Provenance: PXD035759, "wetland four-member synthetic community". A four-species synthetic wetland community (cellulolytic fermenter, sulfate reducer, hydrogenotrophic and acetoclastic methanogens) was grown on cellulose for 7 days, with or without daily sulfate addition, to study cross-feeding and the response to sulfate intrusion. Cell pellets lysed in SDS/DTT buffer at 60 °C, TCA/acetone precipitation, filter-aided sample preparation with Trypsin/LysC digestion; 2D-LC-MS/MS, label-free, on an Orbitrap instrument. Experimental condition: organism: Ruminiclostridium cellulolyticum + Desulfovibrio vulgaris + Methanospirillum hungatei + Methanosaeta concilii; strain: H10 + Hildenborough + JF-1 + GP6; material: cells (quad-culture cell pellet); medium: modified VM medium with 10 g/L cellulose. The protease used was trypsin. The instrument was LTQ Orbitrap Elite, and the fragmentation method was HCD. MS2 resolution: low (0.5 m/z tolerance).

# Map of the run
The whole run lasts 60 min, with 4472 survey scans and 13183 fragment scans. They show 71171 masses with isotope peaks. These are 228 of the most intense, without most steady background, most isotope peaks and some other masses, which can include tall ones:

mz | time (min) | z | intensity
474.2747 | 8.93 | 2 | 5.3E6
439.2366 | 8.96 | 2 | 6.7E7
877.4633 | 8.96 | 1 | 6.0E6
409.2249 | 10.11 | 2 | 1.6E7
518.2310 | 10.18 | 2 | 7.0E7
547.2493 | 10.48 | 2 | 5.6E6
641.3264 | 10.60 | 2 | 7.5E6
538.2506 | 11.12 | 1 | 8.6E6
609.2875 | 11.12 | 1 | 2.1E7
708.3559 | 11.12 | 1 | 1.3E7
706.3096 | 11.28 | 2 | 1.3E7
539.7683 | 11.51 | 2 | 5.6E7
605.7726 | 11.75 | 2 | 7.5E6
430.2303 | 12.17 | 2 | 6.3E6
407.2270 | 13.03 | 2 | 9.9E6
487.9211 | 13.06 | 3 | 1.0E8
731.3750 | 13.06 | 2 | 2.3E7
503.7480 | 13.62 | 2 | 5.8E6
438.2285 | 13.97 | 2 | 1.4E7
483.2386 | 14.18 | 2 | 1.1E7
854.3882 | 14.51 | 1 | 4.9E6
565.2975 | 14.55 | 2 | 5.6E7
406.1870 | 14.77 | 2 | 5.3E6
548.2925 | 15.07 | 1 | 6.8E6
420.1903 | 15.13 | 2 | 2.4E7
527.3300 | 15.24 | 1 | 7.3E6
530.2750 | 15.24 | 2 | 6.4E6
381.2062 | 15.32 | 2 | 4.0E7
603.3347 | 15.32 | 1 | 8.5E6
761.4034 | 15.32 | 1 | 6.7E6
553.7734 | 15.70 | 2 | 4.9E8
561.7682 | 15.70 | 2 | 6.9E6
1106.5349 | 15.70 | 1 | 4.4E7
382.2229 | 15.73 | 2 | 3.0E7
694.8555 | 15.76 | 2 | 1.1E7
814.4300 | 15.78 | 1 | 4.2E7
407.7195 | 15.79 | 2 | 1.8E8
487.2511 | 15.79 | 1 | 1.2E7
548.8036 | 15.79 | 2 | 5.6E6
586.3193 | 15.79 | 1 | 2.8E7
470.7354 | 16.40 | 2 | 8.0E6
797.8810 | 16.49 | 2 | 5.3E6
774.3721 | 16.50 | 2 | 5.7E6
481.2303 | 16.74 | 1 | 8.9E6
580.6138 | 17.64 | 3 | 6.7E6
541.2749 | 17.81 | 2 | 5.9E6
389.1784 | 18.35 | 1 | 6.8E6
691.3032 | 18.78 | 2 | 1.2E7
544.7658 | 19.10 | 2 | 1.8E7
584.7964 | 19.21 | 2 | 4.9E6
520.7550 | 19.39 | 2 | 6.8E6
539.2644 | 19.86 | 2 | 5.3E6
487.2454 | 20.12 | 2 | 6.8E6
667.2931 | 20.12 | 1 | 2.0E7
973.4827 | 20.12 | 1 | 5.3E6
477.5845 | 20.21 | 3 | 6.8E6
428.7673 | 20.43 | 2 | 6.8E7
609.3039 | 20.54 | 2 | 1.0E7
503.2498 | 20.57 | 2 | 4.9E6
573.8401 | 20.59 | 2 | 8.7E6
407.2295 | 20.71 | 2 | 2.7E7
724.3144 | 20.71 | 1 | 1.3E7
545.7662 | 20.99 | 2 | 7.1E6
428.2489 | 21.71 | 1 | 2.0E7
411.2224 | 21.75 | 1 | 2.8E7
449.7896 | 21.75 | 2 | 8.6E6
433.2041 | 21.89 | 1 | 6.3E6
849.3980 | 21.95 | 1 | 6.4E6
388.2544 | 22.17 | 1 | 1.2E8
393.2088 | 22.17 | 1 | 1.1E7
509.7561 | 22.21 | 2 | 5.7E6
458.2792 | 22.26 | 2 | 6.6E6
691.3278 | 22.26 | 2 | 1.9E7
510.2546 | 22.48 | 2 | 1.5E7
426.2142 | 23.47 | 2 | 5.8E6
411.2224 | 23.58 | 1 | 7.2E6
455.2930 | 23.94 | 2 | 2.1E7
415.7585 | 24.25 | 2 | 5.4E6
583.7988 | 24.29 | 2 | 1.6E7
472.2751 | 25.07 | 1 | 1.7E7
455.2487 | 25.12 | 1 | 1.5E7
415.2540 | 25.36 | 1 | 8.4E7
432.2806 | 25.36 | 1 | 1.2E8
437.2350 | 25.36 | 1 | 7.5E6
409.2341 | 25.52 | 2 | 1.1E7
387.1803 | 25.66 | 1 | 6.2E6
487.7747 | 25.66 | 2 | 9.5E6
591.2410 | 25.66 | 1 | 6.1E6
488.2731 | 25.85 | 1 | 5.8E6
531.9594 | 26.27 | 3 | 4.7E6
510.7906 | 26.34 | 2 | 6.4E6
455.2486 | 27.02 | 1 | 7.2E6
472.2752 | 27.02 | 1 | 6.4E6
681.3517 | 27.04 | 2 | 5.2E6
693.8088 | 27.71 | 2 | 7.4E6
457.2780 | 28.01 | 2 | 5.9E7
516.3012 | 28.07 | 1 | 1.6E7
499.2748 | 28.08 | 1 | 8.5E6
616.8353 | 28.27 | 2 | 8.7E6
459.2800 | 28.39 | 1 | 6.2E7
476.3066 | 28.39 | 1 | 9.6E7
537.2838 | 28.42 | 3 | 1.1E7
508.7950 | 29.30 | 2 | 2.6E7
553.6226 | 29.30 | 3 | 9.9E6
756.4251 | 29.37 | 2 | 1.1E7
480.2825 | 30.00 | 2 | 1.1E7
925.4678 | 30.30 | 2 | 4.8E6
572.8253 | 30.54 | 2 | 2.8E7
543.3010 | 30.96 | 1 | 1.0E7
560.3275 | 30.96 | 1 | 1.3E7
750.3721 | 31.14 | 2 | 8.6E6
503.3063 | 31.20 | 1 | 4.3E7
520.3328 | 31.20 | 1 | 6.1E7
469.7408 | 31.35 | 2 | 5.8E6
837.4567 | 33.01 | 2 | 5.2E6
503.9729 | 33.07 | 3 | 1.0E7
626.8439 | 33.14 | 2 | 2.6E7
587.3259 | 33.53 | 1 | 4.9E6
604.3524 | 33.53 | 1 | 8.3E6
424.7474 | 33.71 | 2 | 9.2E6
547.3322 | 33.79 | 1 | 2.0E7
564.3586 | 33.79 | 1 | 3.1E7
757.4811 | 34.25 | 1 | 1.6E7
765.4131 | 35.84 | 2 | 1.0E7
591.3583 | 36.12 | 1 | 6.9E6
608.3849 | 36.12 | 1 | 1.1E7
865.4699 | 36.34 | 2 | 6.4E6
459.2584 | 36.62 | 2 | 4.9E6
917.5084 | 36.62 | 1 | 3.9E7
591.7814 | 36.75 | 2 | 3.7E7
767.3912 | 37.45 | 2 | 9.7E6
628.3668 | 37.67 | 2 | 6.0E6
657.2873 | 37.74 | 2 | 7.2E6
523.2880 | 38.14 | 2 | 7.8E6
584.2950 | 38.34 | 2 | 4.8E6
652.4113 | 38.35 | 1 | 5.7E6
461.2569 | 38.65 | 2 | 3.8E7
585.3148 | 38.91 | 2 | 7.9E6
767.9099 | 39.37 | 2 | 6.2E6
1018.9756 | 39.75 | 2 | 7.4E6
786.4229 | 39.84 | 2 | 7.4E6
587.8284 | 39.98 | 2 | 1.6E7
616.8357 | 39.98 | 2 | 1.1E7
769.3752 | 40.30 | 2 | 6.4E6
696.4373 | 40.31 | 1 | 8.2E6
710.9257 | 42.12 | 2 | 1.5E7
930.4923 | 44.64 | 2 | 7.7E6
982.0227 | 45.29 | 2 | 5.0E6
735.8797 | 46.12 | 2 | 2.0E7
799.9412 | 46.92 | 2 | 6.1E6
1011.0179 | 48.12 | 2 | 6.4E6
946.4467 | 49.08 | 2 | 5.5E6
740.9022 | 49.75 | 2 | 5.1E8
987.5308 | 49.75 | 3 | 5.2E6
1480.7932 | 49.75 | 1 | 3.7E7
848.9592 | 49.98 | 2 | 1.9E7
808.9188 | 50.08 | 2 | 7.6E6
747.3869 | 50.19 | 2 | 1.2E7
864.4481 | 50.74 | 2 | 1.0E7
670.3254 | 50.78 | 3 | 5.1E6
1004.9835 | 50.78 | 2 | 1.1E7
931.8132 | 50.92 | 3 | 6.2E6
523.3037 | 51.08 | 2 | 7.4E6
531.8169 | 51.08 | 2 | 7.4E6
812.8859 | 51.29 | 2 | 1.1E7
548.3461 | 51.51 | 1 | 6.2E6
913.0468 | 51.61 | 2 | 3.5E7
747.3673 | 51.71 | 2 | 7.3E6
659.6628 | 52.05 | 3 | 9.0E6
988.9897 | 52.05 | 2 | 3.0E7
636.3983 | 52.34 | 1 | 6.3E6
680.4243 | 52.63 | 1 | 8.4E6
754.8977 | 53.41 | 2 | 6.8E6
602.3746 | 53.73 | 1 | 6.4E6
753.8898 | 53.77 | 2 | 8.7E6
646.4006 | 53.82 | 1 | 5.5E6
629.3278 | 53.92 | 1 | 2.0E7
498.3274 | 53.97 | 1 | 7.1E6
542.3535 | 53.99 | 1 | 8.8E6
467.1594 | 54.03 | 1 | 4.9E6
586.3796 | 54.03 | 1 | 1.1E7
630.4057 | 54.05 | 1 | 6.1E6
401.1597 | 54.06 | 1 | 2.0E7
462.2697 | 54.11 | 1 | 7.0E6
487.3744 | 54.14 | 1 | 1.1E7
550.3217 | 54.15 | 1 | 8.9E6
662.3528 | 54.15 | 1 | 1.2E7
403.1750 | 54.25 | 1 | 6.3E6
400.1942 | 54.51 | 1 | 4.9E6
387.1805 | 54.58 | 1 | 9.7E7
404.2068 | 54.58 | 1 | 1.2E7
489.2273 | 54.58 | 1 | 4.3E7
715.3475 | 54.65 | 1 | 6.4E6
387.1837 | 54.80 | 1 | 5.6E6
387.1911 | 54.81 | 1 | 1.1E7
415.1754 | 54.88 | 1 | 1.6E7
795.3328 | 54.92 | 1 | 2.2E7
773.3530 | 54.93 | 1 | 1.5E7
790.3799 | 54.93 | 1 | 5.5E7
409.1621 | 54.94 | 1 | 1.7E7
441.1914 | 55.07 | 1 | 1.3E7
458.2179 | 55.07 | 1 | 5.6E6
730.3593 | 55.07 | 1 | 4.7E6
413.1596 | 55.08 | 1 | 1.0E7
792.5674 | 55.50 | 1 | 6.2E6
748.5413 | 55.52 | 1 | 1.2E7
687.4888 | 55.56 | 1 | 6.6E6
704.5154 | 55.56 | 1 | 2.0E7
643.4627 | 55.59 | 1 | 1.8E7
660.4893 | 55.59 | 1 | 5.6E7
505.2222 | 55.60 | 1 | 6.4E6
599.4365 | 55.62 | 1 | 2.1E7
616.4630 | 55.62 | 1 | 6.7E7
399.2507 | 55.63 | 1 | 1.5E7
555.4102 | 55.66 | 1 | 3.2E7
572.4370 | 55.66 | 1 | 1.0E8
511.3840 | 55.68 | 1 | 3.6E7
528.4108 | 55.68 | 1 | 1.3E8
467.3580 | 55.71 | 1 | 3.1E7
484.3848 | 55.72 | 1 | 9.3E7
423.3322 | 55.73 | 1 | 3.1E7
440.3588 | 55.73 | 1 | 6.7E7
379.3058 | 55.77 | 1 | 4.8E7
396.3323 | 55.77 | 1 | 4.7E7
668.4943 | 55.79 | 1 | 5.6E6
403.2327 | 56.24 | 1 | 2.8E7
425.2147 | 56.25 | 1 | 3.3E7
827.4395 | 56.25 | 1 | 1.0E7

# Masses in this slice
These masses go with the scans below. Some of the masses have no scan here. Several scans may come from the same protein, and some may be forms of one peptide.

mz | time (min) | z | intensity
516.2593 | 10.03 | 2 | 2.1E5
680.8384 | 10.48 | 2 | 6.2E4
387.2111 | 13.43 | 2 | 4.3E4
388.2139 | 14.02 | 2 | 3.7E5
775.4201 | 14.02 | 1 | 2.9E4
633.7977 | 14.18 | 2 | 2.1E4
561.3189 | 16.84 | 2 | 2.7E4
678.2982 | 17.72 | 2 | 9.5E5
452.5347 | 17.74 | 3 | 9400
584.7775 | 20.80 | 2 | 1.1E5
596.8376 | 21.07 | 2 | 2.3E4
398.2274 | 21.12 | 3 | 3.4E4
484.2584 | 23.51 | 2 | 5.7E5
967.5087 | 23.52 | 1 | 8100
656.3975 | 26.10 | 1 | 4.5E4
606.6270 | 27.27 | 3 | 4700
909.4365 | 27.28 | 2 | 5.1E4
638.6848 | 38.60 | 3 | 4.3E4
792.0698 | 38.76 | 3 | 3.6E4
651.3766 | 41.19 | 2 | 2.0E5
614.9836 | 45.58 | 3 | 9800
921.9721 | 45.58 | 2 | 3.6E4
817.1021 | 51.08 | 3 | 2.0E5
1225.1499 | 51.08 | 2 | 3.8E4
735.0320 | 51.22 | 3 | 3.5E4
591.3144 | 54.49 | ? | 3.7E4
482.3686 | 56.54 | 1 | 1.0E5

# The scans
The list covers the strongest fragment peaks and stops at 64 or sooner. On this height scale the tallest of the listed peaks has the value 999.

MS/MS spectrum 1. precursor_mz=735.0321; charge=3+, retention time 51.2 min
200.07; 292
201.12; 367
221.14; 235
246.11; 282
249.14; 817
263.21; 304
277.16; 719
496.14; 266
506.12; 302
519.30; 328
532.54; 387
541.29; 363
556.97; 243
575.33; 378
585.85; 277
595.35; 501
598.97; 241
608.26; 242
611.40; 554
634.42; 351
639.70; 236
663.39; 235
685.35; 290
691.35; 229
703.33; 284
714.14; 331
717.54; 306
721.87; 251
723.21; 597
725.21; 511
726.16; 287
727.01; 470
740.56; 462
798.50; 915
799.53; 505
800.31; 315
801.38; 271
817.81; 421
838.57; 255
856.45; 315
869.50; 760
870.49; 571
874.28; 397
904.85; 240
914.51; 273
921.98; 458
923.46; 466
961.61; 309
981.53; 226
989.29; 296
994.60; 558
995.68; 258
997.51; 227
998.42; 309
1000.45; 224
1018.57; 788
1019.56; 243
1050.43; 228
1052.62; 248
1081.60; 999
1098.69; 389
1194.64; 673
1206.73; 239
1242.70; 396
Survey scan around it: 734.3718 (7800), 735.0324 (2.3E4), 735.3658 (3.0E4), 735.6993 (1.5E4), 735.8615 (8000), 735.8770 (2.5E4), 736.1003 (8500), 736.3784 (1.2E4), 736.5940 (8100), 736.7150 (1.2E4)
Peak identities: y2 +VK = 246.11 | y5 +AFF = 611.40 | y6 +E = 740.56 | y7 +E = 869.50 | y8 +Q = 997.51 | y9 +T = 1098.69 | y11 +GS = 1242.70 | y12^2 +Y = 703.33 | y18^2 = 1052.62 | b6 = 685.35 | b7 +L = 798.50 | b8 +Y = 961.61 | b9 +G = 1018.57 | b11 +ST = 1206.73 | b7 13C = 799.53 | b9 13C = 1019.56
Call: VWRDGALYGSTQEEAFFVK (99%)
Protein: Tail sheath protein (Ccel_1501, B8I227)

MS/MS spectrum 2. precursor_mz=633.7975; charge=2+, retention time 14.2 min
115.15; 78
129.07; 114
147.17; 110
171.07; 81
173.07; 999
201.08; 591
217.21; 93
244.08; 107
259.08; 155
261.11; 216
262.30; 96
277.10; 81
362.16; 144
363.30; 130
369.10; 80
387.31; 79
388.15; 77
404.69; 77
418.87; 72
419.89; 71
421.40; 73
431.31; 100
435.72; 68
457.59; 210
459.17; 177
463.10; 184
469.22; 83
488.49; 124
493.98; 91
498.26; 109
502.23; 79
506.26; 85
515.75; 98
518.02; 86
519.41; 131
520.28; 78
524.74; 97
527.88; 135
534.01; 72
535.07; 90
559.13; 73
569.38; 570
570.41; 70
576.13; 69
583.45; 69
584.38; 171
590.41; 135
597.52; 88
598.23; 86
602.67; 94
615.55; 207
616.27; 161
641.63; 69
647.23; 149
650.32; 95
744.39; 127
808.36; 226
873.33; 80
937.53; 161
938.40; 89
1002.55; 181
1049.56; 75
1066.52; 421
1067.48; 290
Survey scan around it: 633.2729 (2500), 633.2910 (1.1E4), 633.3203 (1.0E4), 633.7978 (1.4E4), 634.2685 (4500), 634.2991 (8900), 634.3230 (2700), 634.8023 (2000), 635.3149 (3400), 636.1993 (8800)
Peak identities: y1 +K = 147.17 | y2 +N = 261.11 | y3 +T = 362.16 | y5 +N[+0.9840]I = 590.41 | y6^2 +M[+15.9949] = 369.10 | y7 +A = 808.36 | y7^2 = 404.69 | y8 +E = 937.53 | y8^2 = 469.22 | y9 +E = 1066.52 | y9^2 = 534.01 | y10^2 +V = 583.45 | b2 +TV = 201.08 | b4 +EE = 459.17 | y1-18 = 129.07 | y2-17 = 244.08 | y9-17 = 1049.56 | a2 = 173.07 | a5 = 502.23 | y8 13C = 938.40 | y9 13C = 1067.48
Call: TVEEAM[+15.9949]N[+0.9840]ITNK (75%); alternatively TVEEAM[+15.9949]NITN[+0.9840]K (20%)
Protein: FeS cluster assembly scaffold protein NifU (Ccel_1931, B8I3D6)

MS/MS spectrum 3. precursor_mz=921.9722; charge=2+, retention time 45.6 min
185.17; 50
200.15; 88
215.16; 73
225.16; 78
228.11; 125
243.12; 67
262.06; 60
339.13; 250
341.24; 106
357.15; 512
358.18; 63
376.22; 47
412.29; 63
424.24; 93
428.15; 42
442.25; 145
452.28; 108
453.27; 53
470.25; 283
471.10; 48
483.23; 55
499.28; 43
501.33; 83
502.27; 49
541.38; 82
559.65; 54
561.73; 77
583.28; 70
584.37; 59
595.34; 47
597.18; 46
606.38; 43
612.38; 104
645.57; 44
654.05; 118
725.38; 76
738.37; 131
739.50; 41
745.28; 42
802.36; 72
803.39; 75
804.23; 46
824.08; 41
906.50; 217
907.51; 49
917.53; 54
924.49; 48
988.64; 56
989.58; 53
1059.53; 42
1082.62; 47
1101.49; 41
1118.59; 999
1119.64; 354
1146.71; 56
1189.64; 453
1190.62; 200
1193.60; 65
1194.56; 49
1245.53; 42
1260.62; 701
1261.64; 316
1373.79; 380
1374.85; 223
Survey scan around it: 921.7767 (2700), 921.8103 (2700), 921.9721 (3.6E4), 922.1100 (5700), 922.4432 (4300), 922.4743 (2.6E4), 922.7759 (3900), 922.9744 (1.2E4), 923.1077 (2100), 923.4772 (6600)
Peak identities: y3 +SNR = 376.22 | y5 +MV = 606.38 | y8 +VSN = 906.50 | y10 +PD = 1118.59 | y11 +A = 1189.64 | y11^2 = 595.34 | y12 +A = 1260.62 | y13 +I = 1373.79 | b2 +EI = 243.12 | b3 +N = 357.15 | b4 +I = 470.25 | b5 +I = 583.28 | b7 +AA = 725.38 | y10-17 = 1101.49 | b2-18 = 225.16 | b3-18 = 339.13 | b4-18 = 452.28 | a2 = 215.16 | a4 = 442.25 | b4 13C = 471.10 | y8 13C = 907.51 | y10 13C = 1119.64 | y11 13C = 1190.62 | y12 13C = 1261.64 | y13 13C = 1374.85
Call: EINIIAAPDVSNMVSNR (99%)
Protein: Tail sheath protein (Ccel_1501, B8I227)

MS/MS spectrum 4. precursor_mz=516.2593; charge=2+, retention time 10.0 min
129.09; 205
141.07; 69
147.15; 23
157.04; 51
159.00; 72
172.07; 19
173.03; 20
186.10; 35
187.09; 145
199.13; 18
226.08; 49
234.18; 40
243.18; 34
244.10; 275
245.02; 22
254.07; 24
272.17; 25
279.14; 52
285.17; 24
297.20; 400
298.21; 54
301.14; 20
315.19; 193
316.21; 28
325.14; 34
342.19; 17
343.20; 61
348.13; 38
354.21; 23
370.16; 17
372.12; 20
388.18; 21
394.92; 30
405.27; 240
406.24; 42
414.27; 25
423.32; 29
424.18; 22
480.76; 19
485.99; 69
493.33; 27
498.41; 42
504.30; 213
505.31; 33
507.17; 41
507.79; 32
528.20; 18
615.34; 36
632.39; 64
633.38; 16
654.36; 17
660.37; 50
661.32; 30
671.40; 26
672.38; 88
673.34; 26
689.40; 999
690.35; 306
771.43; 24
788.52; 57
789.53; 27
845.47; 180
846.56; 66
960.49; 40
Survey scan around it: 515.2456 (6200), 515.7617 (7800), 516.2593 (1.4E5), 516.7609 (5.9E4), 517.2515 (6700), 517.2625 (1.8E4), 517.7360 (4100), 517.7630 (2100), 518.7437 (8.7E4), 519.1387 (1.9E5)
Peak identities: y1 +K = 147.15 | y2 +S = 234.18 | y3 +N = 348.13 | y4 +G = 405.27 | y5 +V = 504.30 | y6 +Q = 632.39 | y7 +G = 689.40 | y8 +V = 788.52 | y9 +G = 845.47 | y9^2 = 423.32 | y10 +D = 960.49 | b2 +AD = 187.09 | b3 +G = 244.10 | b4 +V = 343.20 | b6 +GQ = 528.20 | y1-18 = 129.09 | y4-17 = 388.18 | y6-17 = 615.34 | y7-18 = 671.40 | y7-17 = 672.38 | y8-17 = 771.43 | b3-18 = 226.08 | b4-18 = 325.14 | a4 = 315.19 | y4 13C = 406.24 | y5 13C = 505.31 | y6 13C = 633.38 | y7-17 13C = 673.34 | y7 13C = 690.35 | y8 13C = 789.53 | y9 13C = 846.56
Call: ADGVGQVGNSK (99%)
Protein: FeS cluster assembly scaffold protein NifU (Ccel_1931, B8I3D6)

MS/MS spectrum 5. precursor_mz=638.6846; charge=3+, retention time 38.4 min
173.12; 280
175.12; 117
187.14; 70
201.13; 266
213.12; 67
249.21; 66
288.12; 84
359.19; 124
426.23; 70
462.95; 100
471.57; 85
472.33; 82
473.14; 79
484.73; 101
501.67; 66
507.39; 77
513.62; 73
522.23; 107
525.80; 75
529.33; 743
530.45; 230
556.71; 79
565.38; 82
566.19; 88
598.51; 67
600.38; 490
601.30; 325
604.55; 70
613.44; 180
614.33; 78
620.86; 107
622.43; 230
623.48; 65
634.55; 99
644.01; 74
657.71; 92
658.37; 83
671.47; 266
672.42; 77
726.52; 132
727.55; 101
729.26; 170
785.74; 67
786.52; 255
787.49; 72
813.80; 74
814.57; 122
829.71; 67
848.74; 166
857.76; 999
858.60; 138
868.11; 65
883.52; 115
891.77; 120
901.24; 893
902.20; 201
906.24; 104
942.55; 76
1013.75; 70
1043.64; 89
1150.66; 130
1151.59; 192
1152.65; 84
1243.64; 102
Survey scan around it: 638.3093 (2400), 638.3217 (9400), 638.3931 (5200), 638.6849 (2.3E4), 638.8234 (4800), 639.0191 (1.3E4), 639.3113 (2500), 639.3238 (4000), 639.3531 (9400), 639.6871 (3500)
Peak identities: y1 +R = 175.12 | y3 +AI = 359.19 | y4 +L = 472.33 | y5 +G = 529.33 | y6 +A = 600.38 | y7 +A = 671.47 | y8 +D = 786.52 | y11 +AAD = 1043.64 | y11^2 = 522.23 | y15^2 = 729.26 | y18^2 +SGL = 857.76 | y19^2 +S = 901.24 | b2 +LS = 201.13 | b10 = 942.55 | b10^2 = 471.57 | b11 +A = 1013.75 | b11^2 = 507.39 | b13 +DD = 1243.64 | b13^2 = 622.43 | b14^2 +A = 657.71 | y9-18 = 883.52 | b10-18^2 = 462.95 | b13-18^2 = 613.44 | a2 = 173.12 | b3 or y2 = 288.12 | y5 13C = 530.45 | y7 13C = 672.42 | y8 13C = 787.49
Call: LSSGLRVGTAADDAAGLAIR (99%)
Protein: Flagellin (DVU_2444, Q729A8, Nitratidesulfovibrio vulgaris)

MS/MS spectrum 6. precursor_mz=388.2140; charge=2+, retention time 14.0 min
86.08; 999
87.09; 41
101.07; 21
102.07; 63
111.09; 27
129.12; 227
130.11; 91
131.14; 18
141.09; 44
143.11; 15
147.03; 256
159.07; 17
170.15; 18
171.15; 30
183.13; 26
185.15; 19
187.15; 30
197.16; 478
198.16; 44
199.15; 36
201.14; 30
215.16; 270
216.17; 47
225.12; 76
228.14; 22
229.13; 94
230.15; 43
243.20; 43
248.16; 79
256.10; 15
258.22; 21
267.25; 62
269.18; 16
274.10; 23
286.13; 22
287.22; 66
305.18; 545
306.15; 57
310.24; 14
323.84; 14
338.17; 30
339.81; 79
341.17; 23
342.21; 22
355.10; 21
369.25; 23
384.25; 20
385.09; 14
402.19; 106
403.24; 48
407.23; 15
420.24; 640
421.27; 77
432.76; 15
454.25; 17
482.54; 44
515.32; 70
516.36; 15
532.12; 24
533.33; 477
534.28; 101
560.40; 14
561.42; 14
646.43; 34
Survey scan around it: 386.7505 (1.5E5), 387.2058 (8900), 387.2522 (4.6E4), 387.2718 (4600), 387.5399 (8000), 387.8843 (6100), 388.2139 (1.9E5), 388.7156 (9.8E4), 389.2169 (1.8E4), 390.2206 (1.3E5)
Peak identities: y1 +K = 147.03 | y2 +T = 248.16 | y3 +G = 305.18 | y4 +D = 420.24 | y5 +L = 533.33 | y6 +L = 646.43 | b2 +EL = 243.20 | y1-18 = 129.12 | y3-18 = 287.22 | y4-18 = 402.19 | y5-18 = 515.32 | b2-18 = 225.12 | b3-18 = 338.17 | a1 = 102.07 | a2 = 215.16 | imm L/I = 86.08 | y4 13C = 421.27 | y5 13C = 534.28
Call: ELLDGTK (95%)
Protein: cellulase (Ccel_0739, B8I7W0)

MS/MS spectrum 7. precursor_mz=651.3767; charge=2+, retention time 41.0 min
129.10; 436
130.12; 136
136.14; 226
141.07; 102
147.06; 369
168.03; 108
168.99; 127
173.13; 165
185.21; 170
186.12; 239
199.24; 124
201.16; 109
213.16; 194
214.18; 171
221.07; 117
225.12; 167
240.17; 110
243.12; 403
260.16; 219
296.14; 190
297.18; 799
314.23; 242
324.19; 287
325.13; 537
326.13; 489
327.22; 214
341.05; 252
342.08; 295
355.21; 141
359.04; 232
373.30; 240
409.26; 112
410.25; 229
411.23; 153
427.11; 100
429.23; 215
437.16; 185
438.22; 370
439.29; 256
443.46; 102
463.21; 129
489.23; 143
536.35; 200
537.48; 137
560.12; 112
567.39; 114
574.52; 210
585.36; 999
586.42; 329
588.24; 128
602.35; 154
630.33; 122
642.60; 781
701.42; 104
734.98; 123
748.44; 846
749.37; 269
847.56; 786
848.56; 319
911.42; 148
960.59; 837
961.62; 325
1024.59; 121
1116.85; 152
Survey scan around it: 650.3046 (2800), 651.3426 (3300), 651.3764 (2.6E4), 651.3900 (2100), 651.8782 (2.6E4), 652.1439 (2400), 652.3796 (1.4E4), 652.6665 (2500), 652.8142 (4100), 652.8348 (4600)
Peak identities: y1 +K = 147.06 | y2 +I = 260.16 | y3 +L = 373.30 | y5 +PD = 585.36 | y6 +Y = 748.44 | y7 +V = 847.56 | y8 +I = 960.59 | b2 +QG = 186.12 | b3 +G = 243.12 | b4 +V = 342.08 | y1-18 = 129.10 | y3-18 = 355.21 | y5-18 = 567.39 | b2-18 = 168.03 | b2-17 = 168.99 | b3-18 = 225.12 | b4-18 = 324.19 | b4-17 = 325.13 | b5-18 = 437.16 | b5-17 = 438.22 | b6-18 = 536.35 | b9-18 = 911.42 | b10-18 = 1024.59 | a4 = 314.23 | prec-18^2 = 642.60 | imm Y = 136.14 | y5 13C = 586.42 | y6 13C = 749.37 | y7 13C = 848.56 | y8 13C = 961.62
Call: QGGVIVYPDLIK (99%)
Protein: Germination protein YpeB (Ccel_0036, B8I3U7)

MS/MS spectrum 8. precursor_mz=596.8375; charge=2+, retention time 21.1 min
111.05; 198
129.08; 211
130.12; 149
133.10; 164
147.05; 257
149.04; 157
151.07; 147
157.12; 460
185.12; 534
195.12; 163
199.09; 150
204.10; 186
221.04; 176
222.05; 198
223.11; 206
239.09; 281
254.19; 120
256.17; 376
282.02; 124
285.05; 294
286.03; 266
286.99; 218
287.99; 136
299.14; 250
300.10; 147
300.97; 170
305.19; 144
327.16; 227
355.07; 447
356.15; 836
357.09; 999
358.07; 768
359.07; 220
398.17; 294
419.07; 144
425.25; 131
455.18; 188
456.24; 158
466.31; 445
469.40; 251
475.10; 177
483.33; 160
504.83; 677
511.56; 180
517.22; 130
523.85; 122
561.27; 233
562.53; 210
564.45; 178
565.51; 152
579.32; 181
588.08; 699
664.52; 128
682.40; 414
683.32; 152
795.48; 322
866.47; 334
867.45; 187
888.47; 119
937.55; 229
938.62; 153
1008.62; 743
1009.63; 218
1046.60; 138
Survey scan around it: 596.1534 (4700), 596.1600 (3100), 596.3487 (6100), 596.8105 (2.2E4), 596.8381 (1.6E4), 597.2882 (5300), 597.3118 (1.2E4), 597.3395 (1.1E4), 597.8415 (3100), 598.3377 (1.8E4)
Peak identities: y1 +K = 147.05 | y3 +YR = 466.31 | y5 +TD = 682.40 | y6 +L = 795.48 | y7 +A = 866.47 | y8 +A = 937.55 | y8^2 = 469.40 | y9 +A = 1008.62 | y9^2 = 504.83 | y10^2 +I = 561.27 | b2 +AI = 185.12 | b3 +A = 256.17 | b4 +A = 327.16 | b10 = 1046.60 | y1-18 = 129.08 | a2 = 157.12 | a4 = 299.14 | a6 = 483.33 | b5 or y6^2 = 398.17 | prec-18^2 = 588.08 | y5 13C = 683.32 | y7 13C = 867.45 | y8 13C = 938.62 | y9 13C = 1009.63
Call: AIAAALTDYRK (99%)
Protein: FeS cluster assembly scaffold protein NifU (Ccel_1931, B8I3D6)

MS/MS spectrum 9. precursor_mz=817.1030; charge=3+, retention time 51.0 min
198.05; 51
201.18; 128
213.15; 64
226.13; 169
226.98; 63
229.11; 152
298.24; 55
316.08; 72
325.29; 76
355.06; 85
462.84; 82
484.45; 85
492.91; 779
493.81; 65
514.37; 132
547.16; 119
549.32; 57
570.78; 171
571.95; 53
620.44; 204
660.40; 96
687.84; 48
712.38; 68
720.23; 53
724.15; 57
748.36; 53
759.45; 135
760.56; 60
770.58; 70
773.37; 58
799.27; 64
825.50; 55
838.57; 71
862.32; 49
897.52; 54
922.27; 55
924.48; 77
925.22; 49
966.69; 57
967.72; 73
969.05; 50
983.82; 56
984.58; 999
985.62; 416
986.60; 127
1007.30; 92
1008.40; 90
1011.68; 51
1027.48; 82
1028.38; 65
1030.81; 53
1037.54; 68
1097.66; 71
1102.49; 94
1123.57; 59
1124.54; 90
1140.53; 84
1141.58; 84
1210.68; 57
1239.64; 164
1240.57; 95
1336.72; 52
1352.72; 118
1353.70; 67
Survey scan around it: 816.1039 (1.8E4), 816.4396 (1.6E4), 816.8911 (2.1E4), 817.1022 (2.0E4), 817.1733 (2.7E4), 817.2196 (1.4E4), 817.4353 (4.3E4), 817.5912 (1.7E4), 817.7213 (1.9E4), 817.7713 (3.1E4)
Peak identities: y6 = 660.40 | y7 +V = 759.45 | y9 +PQ = 984.58 | y9^2 = 492.91 | y10 +I = 1097.66 | y10^2 = 549.32 | y11 +L = 1210.68 | y16^2 = 897.52 | b2 +DI = 229.11 | b3 +S = 316.08 | b9 = 1027.48 | b10 +L = 1140.53 | b10^2 = 570.78 | b11 +V = 1239.64 | b11^2 = 620.44 | b12 +L = 1352.72 | b3-18 = 298.24 | b10-17 = 1123.57 | a2 or y2-17 = 201.18 | b9^2 or a5 = 514.37 | y7 13C = 760.56 | y9 13C = 985.62 | b9 13C = 1028.38 | b11 13C = 1240.57 | b12 13C = 1353.70
Call: DISPENNQELVLIPQVLTNNAK (99%)
Protein: tRNA-dihydrouridine synthase (Ccel_1054, B8I9F4)

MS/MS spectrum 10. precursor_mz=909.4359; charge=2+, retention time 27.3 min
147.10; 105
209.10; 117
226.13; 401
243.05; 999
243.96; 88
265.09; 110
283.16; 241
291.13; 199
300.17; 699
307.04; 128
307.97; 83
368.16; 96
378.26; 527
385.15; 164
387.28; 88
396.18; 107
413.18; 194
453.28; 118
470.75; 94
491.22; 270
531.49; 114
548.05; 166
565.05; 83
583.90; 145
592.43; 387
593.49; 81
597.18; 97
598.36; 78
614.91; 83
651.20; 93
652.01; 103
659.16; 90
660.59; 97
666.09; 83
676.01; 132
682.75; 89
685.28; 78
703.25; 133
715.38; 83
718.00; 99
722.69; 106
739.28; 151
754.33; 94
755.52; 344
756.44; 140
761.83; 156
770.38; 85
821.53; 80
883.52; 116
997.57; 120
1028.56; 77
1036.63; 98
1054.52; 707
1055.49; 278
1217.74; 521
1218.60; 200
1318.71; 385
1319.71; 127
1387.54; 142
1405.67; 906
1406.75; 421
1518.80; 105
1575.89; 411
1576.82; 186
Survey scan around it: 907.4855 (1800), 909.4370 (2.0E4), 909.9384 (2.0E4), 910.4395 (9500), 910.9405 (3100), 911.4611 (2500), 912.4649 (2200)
Peak identities: y1 +K = 147.10 | y3 +GS = 291.13 | y4 +S = 378.26 | y5 +L = 491.22 | y6 +T = 592.43 | y7 +Y = 755.52 | y8 +Q = 883.52 | y9 +N = 997.57 | y10 +G = 1054.52 | y11 +Y = 1217.74 | y12 +T = 1318.71 | y13 +S = 1405.67 | y14 +L = 1518.80 | y15 +G = 1575.89 | b2 +NQ = 243.05 | b3 +G = 300.17 | b4 +L = 413.18 | b8 = 821.53 | y10-18 = 1036.63 | b2-17 = 226.13 | b3-17 = 283.16 | b4-17 = 396.18 | a4 = 385.15 | y6 13C = 593.49 | y7 13C = 756.44 | y10 13C = 1055.49 | y11 13C = 1218.60 | y12 13C = 1319.71 | y13 13C = 1406.75 | y15 13C = 1576.82
Call: NQGLSTYGNQYTLSGSK (99%)
Protein: cellulase (Ccel_1298, B8I0S8)

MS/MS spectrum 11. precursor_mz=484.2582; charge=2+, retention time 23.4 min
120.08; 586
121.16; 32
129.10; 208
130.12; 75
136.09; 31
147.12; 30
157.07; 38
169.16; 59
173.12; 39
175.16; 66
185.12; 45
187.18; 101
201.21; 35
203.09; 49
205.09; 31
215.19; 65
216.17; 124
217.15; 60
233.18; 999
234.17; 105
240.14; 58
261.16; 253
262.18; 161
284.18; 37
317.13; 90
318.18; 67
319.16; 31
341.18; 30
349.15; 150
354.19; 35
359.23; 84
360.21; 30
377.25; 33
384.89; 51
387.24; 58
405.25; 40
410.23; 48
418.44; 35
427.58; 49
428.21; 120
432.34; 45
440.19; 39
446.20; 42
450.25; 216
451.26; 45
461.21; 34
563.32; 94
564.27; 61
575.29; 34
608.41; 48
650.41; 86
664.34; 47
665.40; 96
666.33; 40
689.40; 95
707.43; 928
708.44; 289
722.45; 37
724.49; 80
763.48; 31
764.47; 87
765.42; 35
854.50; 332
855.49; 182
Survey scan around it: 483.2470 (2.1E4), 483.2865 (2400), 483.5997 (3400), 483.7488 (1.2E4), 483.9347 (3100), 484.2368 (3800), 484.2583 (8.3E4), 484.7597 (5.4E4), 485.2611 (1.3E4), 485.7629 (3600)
Peak identities: y2 +KD = 262.18 | y3 +S = 349.15 | y4 +T = 450.25 | y5 +I = 563.32 | y6 +S = 650.41 | y7 +G = 707.43 | y8 +F = 854.50 | y8^2 = 428.21 | b2 +LF = 261.16 | b4 +GS = 405.25 | y4-18 = 432.34 | y7-18 = 689.40 | b4-18 = 387.24 | a2 = 233.18 | a4 = 377.25 | imm F = 120.08 | y4 13C = 451.26 | y7 13C = 708.44 | y8 13C = 855.49
Call: LFGSITSKD (99%)
Protein: Large ribosomal subunit protein bL9 (rplI, B8I4B5)

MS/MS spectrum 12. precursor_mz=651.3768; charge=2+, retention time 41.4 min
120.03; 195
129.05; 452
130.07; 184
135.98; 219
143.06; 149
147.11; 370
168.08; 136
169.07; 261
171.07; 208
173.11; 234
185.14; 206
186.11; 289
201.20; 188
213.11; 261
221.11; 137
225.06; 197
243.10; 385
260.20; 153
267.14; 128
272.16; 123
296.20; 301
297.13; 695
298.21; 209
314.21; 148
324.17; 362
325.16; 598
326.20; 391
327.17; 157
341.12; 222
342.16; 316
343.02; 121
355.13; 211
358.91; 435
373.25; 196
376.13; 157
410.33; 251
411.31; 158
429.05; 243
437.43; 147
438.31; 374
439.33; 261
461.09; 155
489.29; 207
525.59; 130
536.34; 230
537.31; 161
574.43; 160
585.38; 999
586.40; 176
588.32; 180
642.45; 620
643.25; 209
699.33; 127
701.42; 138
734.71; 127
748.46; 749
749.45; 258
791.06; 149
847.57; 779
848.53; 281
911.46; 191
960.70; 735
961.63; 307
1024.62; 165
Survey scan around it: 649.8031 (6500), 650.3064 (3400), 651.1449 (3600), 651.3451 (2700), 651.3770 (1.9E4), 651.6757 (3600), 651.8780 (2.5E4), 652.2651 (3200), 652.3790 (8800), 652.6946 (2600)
Same precursor as scan 7 and at about the same time. Recurring here: scan 7's b4, y1, y2, y3, y5, y6, y7 and y8.
Peak identities: y1 +K = 147.11 | y2 +I = 260.20 | y3 +L = 373.25 | y5 +PD = 585.38 | y6 +Y = 748.46 | y7 +V = 847.57 | y8 +I = 960.70 | b2 +QG = 186.11 | b3 +G = 243.10 | b4 +V = 342.16 | y1-18 = 129.05 | b2-18 = 168.08 | b2-17 = 169.07 | b3-18 = 225.06 | b4-18 = 324.17 | b4-17 = 325.16 | b5-17 = 438.31 | b6-18 = 536.34 | b7-18 = 699.33 | b9-18 = 911.46 | b10-18 = 1024.62 | a4 = 314.21 | prec-18^2 = 642.45 | imm Y = 135.98 | y5 13C = 586.40 | y6 13C = 749.45 | y7 13C = 848.53 | y8 13C = 961.63
Call: QGGVIVYPDLIK (99%)
Protein: Germination protein YpeB (Ccel_0036, B8I3U7)

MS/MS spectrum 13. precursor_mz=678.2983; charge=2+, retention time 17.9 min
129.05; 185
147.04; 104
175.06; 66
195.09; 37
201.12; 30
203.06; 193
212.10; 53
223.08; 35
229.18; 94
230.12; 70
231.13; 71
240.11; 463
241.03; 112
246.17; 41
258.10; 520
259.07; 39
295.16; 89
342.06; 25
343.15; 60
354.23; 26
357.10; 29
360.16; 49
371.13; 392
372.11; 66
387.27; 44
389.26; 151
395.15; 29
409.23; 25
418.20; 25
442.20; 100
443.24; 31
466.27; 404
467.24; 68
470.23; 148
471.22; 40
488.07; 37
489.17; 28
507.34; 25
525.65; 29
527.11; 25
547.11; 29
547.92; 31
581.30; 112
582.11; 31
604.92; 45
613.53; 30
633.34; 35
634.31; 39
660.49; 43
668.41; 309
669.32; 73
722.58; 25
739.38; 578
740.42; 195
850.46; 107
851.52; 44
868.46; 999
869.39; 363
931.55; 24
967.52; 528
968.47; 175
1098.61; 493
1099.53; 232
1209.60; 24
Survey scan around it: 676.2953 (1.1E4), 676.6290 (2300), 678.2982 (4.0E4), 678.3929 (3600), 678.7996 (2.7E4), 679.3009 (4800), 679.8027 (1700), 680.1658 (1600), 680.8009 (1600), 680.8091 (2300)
Peak identities: y1 +R = 175.06 | y2 +A = 246.17 | y3 +Y = 409.23 | y4 +G = 466.27 | y5 +D = 581.30 | y6 +S = 668.41 | y7 +A = 739.38 | y8 +E = 868.46 | y9 +V = 967.52 | y10 +M = 1098.61 | b2 +EQ = 258.10 | b3 +M = 389.26 | y2-17 = 229.18 | y8-18 = 850.46 | y11-17 = 1209.60 | b2-18 = 240.11 | b3-18 = 371.13 | b4-18 = 470.23 | y4 13C = 467.24 | y5 13C = 582.11 | y7 13C = 740.42 | y8-18 13C = 851.52 | y8 13C = 869.39 | y9 13C = 968.47 | y10 13C = 1099.53
Call: EQMVEASDGYAR (99%)
Protein: Large ribosomal subunit protein bL9 (rplI, B8I4B5)

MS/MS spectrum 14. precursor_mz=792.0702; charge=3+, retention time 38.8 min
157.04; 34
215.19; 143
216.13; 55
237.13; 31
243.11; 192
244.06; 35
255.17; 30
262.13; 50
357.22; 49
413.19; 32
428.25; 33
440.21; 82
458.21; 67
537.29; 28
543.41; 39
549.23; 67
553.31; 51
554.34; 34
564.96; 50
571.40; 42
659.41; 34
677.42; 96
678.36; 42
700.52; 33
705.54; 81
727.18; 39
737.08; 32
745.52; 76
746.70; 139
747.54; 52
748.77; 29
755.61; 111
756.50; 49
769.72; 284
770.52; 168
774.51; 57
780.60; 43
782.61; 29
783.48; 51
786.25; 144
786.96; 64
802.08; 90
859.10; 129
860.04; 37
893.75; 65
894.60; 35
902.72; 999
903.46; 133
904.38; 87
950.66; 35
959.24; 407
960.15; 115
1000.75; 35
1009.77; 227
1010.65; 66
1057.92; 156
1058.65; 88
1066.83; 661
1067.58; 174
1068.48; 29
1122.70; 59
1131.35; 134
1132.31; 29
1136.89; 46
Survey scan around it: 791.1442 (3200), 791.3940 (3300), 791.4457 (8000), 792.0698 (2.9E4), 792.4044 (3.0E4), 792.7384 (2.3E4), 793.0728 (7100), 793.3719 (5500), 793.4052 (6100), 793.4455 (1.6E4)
Peak identities: y2 +SR = 262.13 | y5 +SAE = 549.23 | y6 +Q = 677.42 | y13^2 = 745.52 | y14^2 +L = 802.08 | y15^2 +N = 859.10 | y16^2 +S = 902.72 | y17^2 +I = 959.24 | y18^2 +T = 1009.77 | y19^2 +N = 1066.83 | y20^2 +E = 1131.35 | b2 +LE = 243.11 | b3 +N = 357.22 | b4 +T = 458.21 | b5 +I = 571.40 | y1-18 = 157.04 | b4-18 = 440.21 | a2 = 215.19 | prec-18^3 = 786.25 | y6 13C = 678.36
Call: LENTISNLRTQAENLQSAESR (99%)
Protein: Flagellin (DVU_2444, Q729A8, Nitratidesulfovibrio vulgaris)

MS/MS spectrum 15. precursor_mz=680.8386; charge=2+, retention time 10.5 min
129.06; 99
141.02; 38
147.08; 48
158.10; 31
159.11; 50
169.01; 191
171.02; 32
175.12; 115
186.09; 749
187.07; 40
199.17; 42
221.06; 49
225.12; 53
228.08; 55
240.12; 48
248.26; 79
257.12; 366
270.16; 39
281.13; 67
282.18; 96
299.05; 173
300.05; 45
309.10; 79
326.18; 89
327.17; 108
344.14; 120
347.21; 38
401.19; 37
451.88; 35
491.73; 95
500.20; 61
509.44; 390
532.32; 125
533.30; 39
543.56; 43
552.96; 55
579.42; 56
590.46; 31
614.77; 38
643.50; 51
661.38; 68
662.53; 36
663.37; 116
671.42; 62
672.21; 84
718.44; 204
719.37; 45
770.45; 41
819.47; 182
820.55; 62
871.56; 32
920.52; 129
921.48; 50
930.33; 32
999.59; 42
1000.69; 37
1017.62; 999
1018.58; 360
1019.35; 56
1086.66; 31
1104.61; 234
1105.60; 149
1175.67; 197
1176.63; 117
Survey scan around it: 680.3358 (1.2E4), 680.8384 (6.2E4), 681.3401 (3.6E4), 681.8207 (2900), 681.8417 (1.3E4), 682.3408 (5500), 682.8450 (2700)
Peak identities: y1 +K = 147.08 | y2 +T = 248.26 | y3 +V = 347.21 | y5 +GQ = 532.32 | y6 +E = 661.38 | y7 +G = 718.44 | y8 +T = 819.47 | y9 +T = 920.52 | y10 +P = 1017.62 | y10^2 = 509.44 | y11 +S = 1104.61 | y11^2 = 552.96 | y12 +A = 1175.67 | b2 +GQ = 186.09 | b3 +A = 257.12 | b4 +S = 344.14 | y1-18 = 129.06 | y10-18 = 999.59 | y11-18 = 1086.66 | b2-17 = 169.01 | b3-17 = 240.12 | b4-18 = 326.18 | b4-17 = 327.17 | a2 = 158.10 | prec-18^2 = 672.21 | y5 13C = 533.30 | y6 13C = 662.53 | y7 13C = 719.37 | y8 13C = 820.55 | y9 13C = 921.48 | y10 13C = 1018.58 | y11 13C = 1105.60 | y12 13C = 1176.63
Call: GQASPTTGEGQVTK (99%)
Protein: Pyruvate ferredoxin oxidoreductase, beta subunit (porB, Q72BR4, Nitratidesulfovibrio vulgaris)

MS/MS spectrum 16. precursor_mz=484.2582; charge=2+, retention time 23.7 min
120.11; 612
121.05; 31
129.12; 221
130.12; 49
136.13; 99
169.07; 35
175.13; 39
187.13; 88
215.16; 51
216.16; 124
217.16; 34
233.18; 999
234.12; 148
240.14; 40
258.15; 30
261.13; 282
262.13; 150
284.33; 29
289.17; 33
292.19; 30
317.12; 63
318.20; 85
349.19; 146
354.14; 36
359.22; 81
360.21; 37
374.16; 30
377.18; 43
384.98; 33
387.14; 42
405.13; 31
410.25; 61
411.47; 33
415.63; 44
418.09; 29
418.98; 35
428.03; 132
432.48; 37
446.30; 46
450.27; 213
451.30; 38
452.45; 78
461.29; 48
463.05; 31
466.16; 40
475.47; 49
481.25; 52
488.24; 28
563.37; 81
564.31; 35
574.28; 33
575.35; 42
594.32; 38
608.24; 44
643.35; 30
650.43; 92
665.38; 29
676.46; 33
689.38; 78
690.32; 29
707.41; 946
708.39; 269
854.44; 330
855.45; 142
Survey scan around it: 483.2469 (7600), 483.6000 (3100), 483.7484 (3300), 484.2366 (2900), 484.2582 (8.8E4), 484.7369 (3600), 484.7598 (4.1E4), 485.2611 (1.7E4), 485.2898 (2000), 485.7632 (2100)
Same precursor as scan 11 and at about the same time. Shared peaks include scan 11's y2, y3, y4, y5, y6, y7, y8 and y8^2.
Peak identities: y2 +KD = 262.13 | y3 +S = 349.19 | y4 +T = 450.27 | y5 +I = 563.37 | y6 +S = 650.43 | y7 +G = 707.41 | y8 +F = 854.44 | y8^2 = 428.03 | b2 +LF = 261.13 | b3 +G = 318.20 | b4-18 = 387.14 | a2 = 233.18 | imm F = 120.11 | y4 13C = 451.30 | y5 13C = 564.31 | y7 13C = 708.39 | y8 13C = 855.45
Call: LFGSITSKD (99%)
Protein: Large ribosomal subunit protein bL9 (rplI, B8I4B5)

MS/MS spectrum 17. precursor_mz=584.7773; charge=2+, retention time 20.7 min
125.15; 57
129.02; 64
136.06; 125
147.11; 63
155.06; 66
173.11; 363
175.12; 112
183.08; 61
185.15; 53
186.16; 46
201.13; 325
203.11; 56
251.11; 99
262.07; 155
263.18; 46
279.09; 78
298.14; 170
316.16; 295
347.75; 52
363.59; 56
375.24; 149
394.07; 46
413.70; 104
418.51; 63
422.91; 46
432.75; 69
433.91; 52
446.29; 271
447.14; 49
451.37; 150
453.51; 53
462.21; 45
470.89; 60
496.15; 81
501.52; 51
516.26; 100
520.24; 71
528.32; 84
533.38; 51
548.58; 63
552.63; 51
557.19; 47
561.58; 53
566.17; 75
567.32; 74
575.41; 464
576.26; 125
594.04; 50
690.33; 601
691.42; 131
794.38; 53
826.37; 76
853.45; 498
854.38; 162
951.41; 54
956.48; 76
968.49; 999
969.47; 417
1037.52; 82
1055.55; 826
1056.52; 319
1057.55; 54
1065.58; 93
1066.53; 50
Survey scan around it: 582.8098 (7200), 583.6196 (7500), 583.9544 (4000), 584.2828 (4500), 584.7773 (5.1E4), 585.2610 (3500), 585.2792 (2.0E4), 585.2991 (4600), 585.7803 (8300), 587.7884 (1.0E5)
Peak identities: y1 +R = 175.12 | y2 +S = 262.07 | y3 +I = 375.24 | y4 +A = 446.29 | y5 +E = 575.41 | y6 +D = 690.33 | y7 +Y = 853.45 | y8 +D = 968.49 | y9 +S = 1055.55 | y9^2 = 528.32 | b2 +LS = 201.13 | b3 +D = 316.16 | b7 = 794.38 | y8-17 = 951.41 | y9-18 = 1037.52 | b2-18 = 183.08 | b3-18 = 298.14 | b4-17 = 462.21 | a2 = 173.11 | a4 = 451.37 | imm Y = 136.06 | y4 13C = 447.14 | y6 13C = 691.42 | y7 13C = 854.38 | y8 13C = 969.47 | y9 13C = 1056.52
Call: LSDYDEAISR (99%)
Protein: tRNA-dihydrouridine synthase (Ccel_1054, B8I9F4)

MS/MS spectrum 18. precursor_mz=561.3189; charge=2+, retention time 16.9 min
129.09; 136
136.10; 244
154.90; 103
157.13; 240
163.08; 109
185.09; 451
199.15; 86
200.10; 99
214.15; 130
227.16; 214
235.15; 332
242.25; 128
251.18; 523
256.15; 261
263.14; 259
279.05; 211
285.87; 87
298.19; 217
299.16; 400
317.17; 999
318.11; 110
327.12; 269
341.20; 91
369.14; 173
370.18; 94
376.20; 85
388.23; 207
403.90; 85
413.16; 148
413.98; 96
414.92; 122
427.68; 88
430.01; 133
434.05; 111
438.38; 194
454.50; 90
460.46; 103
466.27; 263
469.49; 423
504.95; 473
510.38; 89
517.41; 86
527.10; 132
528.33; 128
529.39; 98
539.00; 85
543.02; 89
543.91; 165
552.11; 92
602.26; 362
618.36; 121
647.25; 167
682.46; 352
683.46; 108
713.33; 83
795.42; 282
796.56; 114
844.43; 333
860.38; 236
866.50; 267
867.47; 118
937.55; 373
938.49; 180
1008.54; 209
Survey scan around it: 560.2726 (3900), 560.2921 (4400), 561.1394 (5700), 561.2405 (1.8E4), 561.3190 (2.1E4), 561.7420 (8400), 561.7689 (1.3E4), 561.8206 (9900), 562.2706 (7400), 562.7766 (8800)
Compared with scan 8, the neutral mass is about 71.04 Da lighter. Recurring here: scan 8's y3, y5, y6, y7, y8, y8^2, y9 and y9^2. Moved by the same mass: scan 8's b3 to 185.09 (b2 here), b4 to 256.15 (b3 here).
Peak identities: y3 +YRK = 466.27 | y5 +TD = 682.46 | y6 +L = 795.42 | y7 +A = 866.50 | y8 +A = 937.55 | y8^2 = 469.49 | y9 +A = 1008.54 | y9^2 = 504.95 | b2 +IA = 185.09 | b3 +A = 256.15 | b4 +A = 327.12 | y1-18 = 129.09 | a2 = 157.13 | a4 = 299.16 | imm Y = 136.10 | y5 13C = 683.46 | y6 13C = 796.56 | y7 13C = 867.47 | y8 13C = 938.49
Call: IAAALTDYRK (99%)
Protein: FeS cluster assembly scaffold protein NifU (Ccel_1931, B8I3D6)

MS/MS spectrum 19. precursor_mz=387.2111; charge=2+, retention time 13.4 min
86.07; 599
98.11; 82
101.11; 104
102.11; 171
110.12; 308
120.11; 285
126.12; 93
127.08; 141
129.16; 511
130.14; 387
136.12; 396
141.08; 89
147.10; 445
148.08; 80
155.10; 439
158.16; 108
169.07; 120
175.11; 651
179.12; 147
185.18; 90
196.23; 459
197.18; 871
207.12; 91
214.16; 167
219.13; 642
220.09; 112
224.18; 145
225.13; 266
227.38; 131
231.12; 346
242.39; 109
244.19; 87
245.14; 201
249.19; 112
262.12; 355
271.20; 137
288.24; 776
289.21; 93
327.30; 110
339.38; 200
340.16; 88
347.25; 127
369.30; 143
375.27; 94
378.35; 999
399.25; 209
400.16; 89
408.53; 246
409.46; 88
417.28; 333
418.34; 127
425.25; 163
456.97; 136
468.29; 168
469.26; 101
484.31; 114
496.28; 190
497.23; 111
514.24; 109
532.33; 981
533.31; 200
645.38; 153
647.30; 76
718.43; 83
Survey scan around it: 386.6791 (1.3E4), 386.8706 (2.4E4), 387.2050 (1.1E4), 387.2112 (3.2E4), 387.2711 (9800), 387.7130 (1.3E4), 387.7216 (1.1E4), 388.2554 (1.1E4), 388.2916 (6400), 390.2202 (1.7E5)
Peak identities: y1 +R = 175.11 | y2 +I = 288.24 | y3 +E = 417.28 | y4 +D = 532.33 | y5 +L = 645.38 | b2 +AG = 129.16 | y1-17 = 158.16 | y2-17 = 271.20 | y3-18 = 399.25 | b3-18 = 224.18 | b5-18 = 468.29 | a2 = 101.11 | a3 = 214.16 | prec-18^2 = 378.35 | imm L/I = 86.07 | y3 13C = 418.34 | y4 13C = 533.31
Call: AGLDEIR (85%)
Protein: Radical SAM domain protein (MCON_1343, F4C0L6, Methanothrix soehngenii)

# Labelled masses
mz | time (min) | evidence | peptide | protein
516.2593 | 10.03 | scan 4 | ADGVGQVGNSK | FeS cluster assembly scaffold protein NifU (B8I3D6)
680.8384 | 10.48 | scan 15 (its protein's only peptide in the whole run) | GQASPTTGEGQVTK | porB (rests on one peptide)
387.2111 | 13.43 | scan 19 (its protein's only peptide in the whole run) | AGLDEIR | Radical SAM domain protein (F4C0L6) (rests on one peptide)
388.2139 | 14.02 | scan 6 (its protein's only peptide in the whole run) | ELLDGTK | cellulase (B8I7W0) (rests on one peptide)
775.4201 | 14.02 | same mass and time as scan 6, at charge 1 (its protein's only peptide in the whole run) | ELLDGTK | cellulase (B8I7W0) (rests on one peptide)
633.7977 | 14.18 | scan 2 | TVEEAM[+15.9949]N[+0.9840]ITNK (site uncertain) | FeS cluster assembly scaffold protein NifU (B8I3D6)
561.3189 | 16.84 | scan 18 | IAAALTDYRK | FeS cluster assembly scaffold protein NifU (B8I3D6)
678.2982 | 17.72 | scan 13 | EQMVEASDGYAR | rplI
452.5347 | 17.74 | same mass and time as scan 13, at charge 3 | EQMVEASDGYAR | rplI
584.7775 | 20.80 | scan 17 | LSDYDEAISR | tRNA-dihydrouridine synthase (B8I9F4)
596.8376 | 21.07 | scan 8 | AIAAALTDYRK | FeS cluster assembly scaffold protein NifU (B8I3D6)
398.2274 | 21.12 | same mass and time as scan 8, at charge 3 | AIAAALTDYRK | FeS cluster assembly scaffold protein NifU (B8I3D6)
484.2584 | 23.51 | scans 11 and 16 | LFGSITSKD | rplI
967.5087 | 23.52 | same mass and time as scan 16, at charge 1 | LFGSITSKD | rplI
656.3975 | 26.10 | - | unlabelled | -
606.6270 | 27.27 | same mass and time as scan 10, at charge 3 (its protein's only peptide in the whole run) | NQGLSTYGNQYTLSGSK | cellulase (B8I0S8) (rests on one peptide)
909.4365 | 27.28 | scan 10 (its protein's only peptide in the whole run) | NQGLSTYGNQYTLSGSK | cellulase (B8I0S8) (rests on one peptide)
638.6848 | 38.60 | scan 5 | LSSGLRVGTAADDAAGLAIR | Flagellin (Q729A8)
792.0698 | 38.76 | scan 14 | LENTISNLRTQAENLQSAESR | Flagellin (Q729A8)
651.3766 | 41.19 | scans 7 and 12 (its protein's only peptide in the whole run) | QGGVIVYPDLIK | Germination protein YpeB (B8I3U7) (rests on one peptide)
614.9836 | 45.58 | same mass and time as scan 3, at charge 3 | EINIIAAPDVSNMVSNR | Tail sheath protein (B8I227)
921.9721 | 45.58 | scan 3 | EINIIAAPDVSNMVSNR | Tail sheath protein (B8I227)
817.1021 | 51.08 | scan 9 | DISPENNQELVLIPQVLTNNAK | tRNA-dihydrouridine synthase (B8I9F4)
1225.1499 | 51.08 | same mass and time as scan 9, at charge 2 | DISPENNQELVLIPQVLTNNAK | tRNA-dihydrouridine synthase (B8I9F4)
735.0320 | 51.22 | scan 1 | VWRDGALYGSTQEEAFFVK | Tail sheath protein (B8I227)
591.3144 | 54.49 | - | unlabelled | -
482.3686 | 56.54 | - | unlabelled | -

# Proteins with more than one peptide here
- Scans 1 and 3: 2 peptides of Tail sheath protein (Ccel_1501, B8I227). These scans cover residues 242-258 and 454-472 of its 514 residues.
- Scans 2, 4, 8 and 18: 4 peptides of FeS cluster assembly scaffold protein NifU (Ccel_1931, B8I3D6). These scans cover residues 22-32, 76-86 and 109-119 of its 153 residues.
- Scans 5 and 14: 2 peptides of Flagellin (DVU_2444, Q729A8, Nitratidesulfovibrio vulgaris). These scans cover residues 32-51 and 234-254 of its 297 residues.
- Scans 9 and 17: 2 peptides of tRNA-dihydrouridine synthase (Ccel_1054, B8I9F4). These scans cover residues 50-71 and 294-303 of its 311 residues.
- Scans 11, 13 and 16: 2 peptides of Large ribosomal subunit protein bL9 (rplI, B8I4B5). These scans cover residues 16-27 and 89-97 of its 148 residues.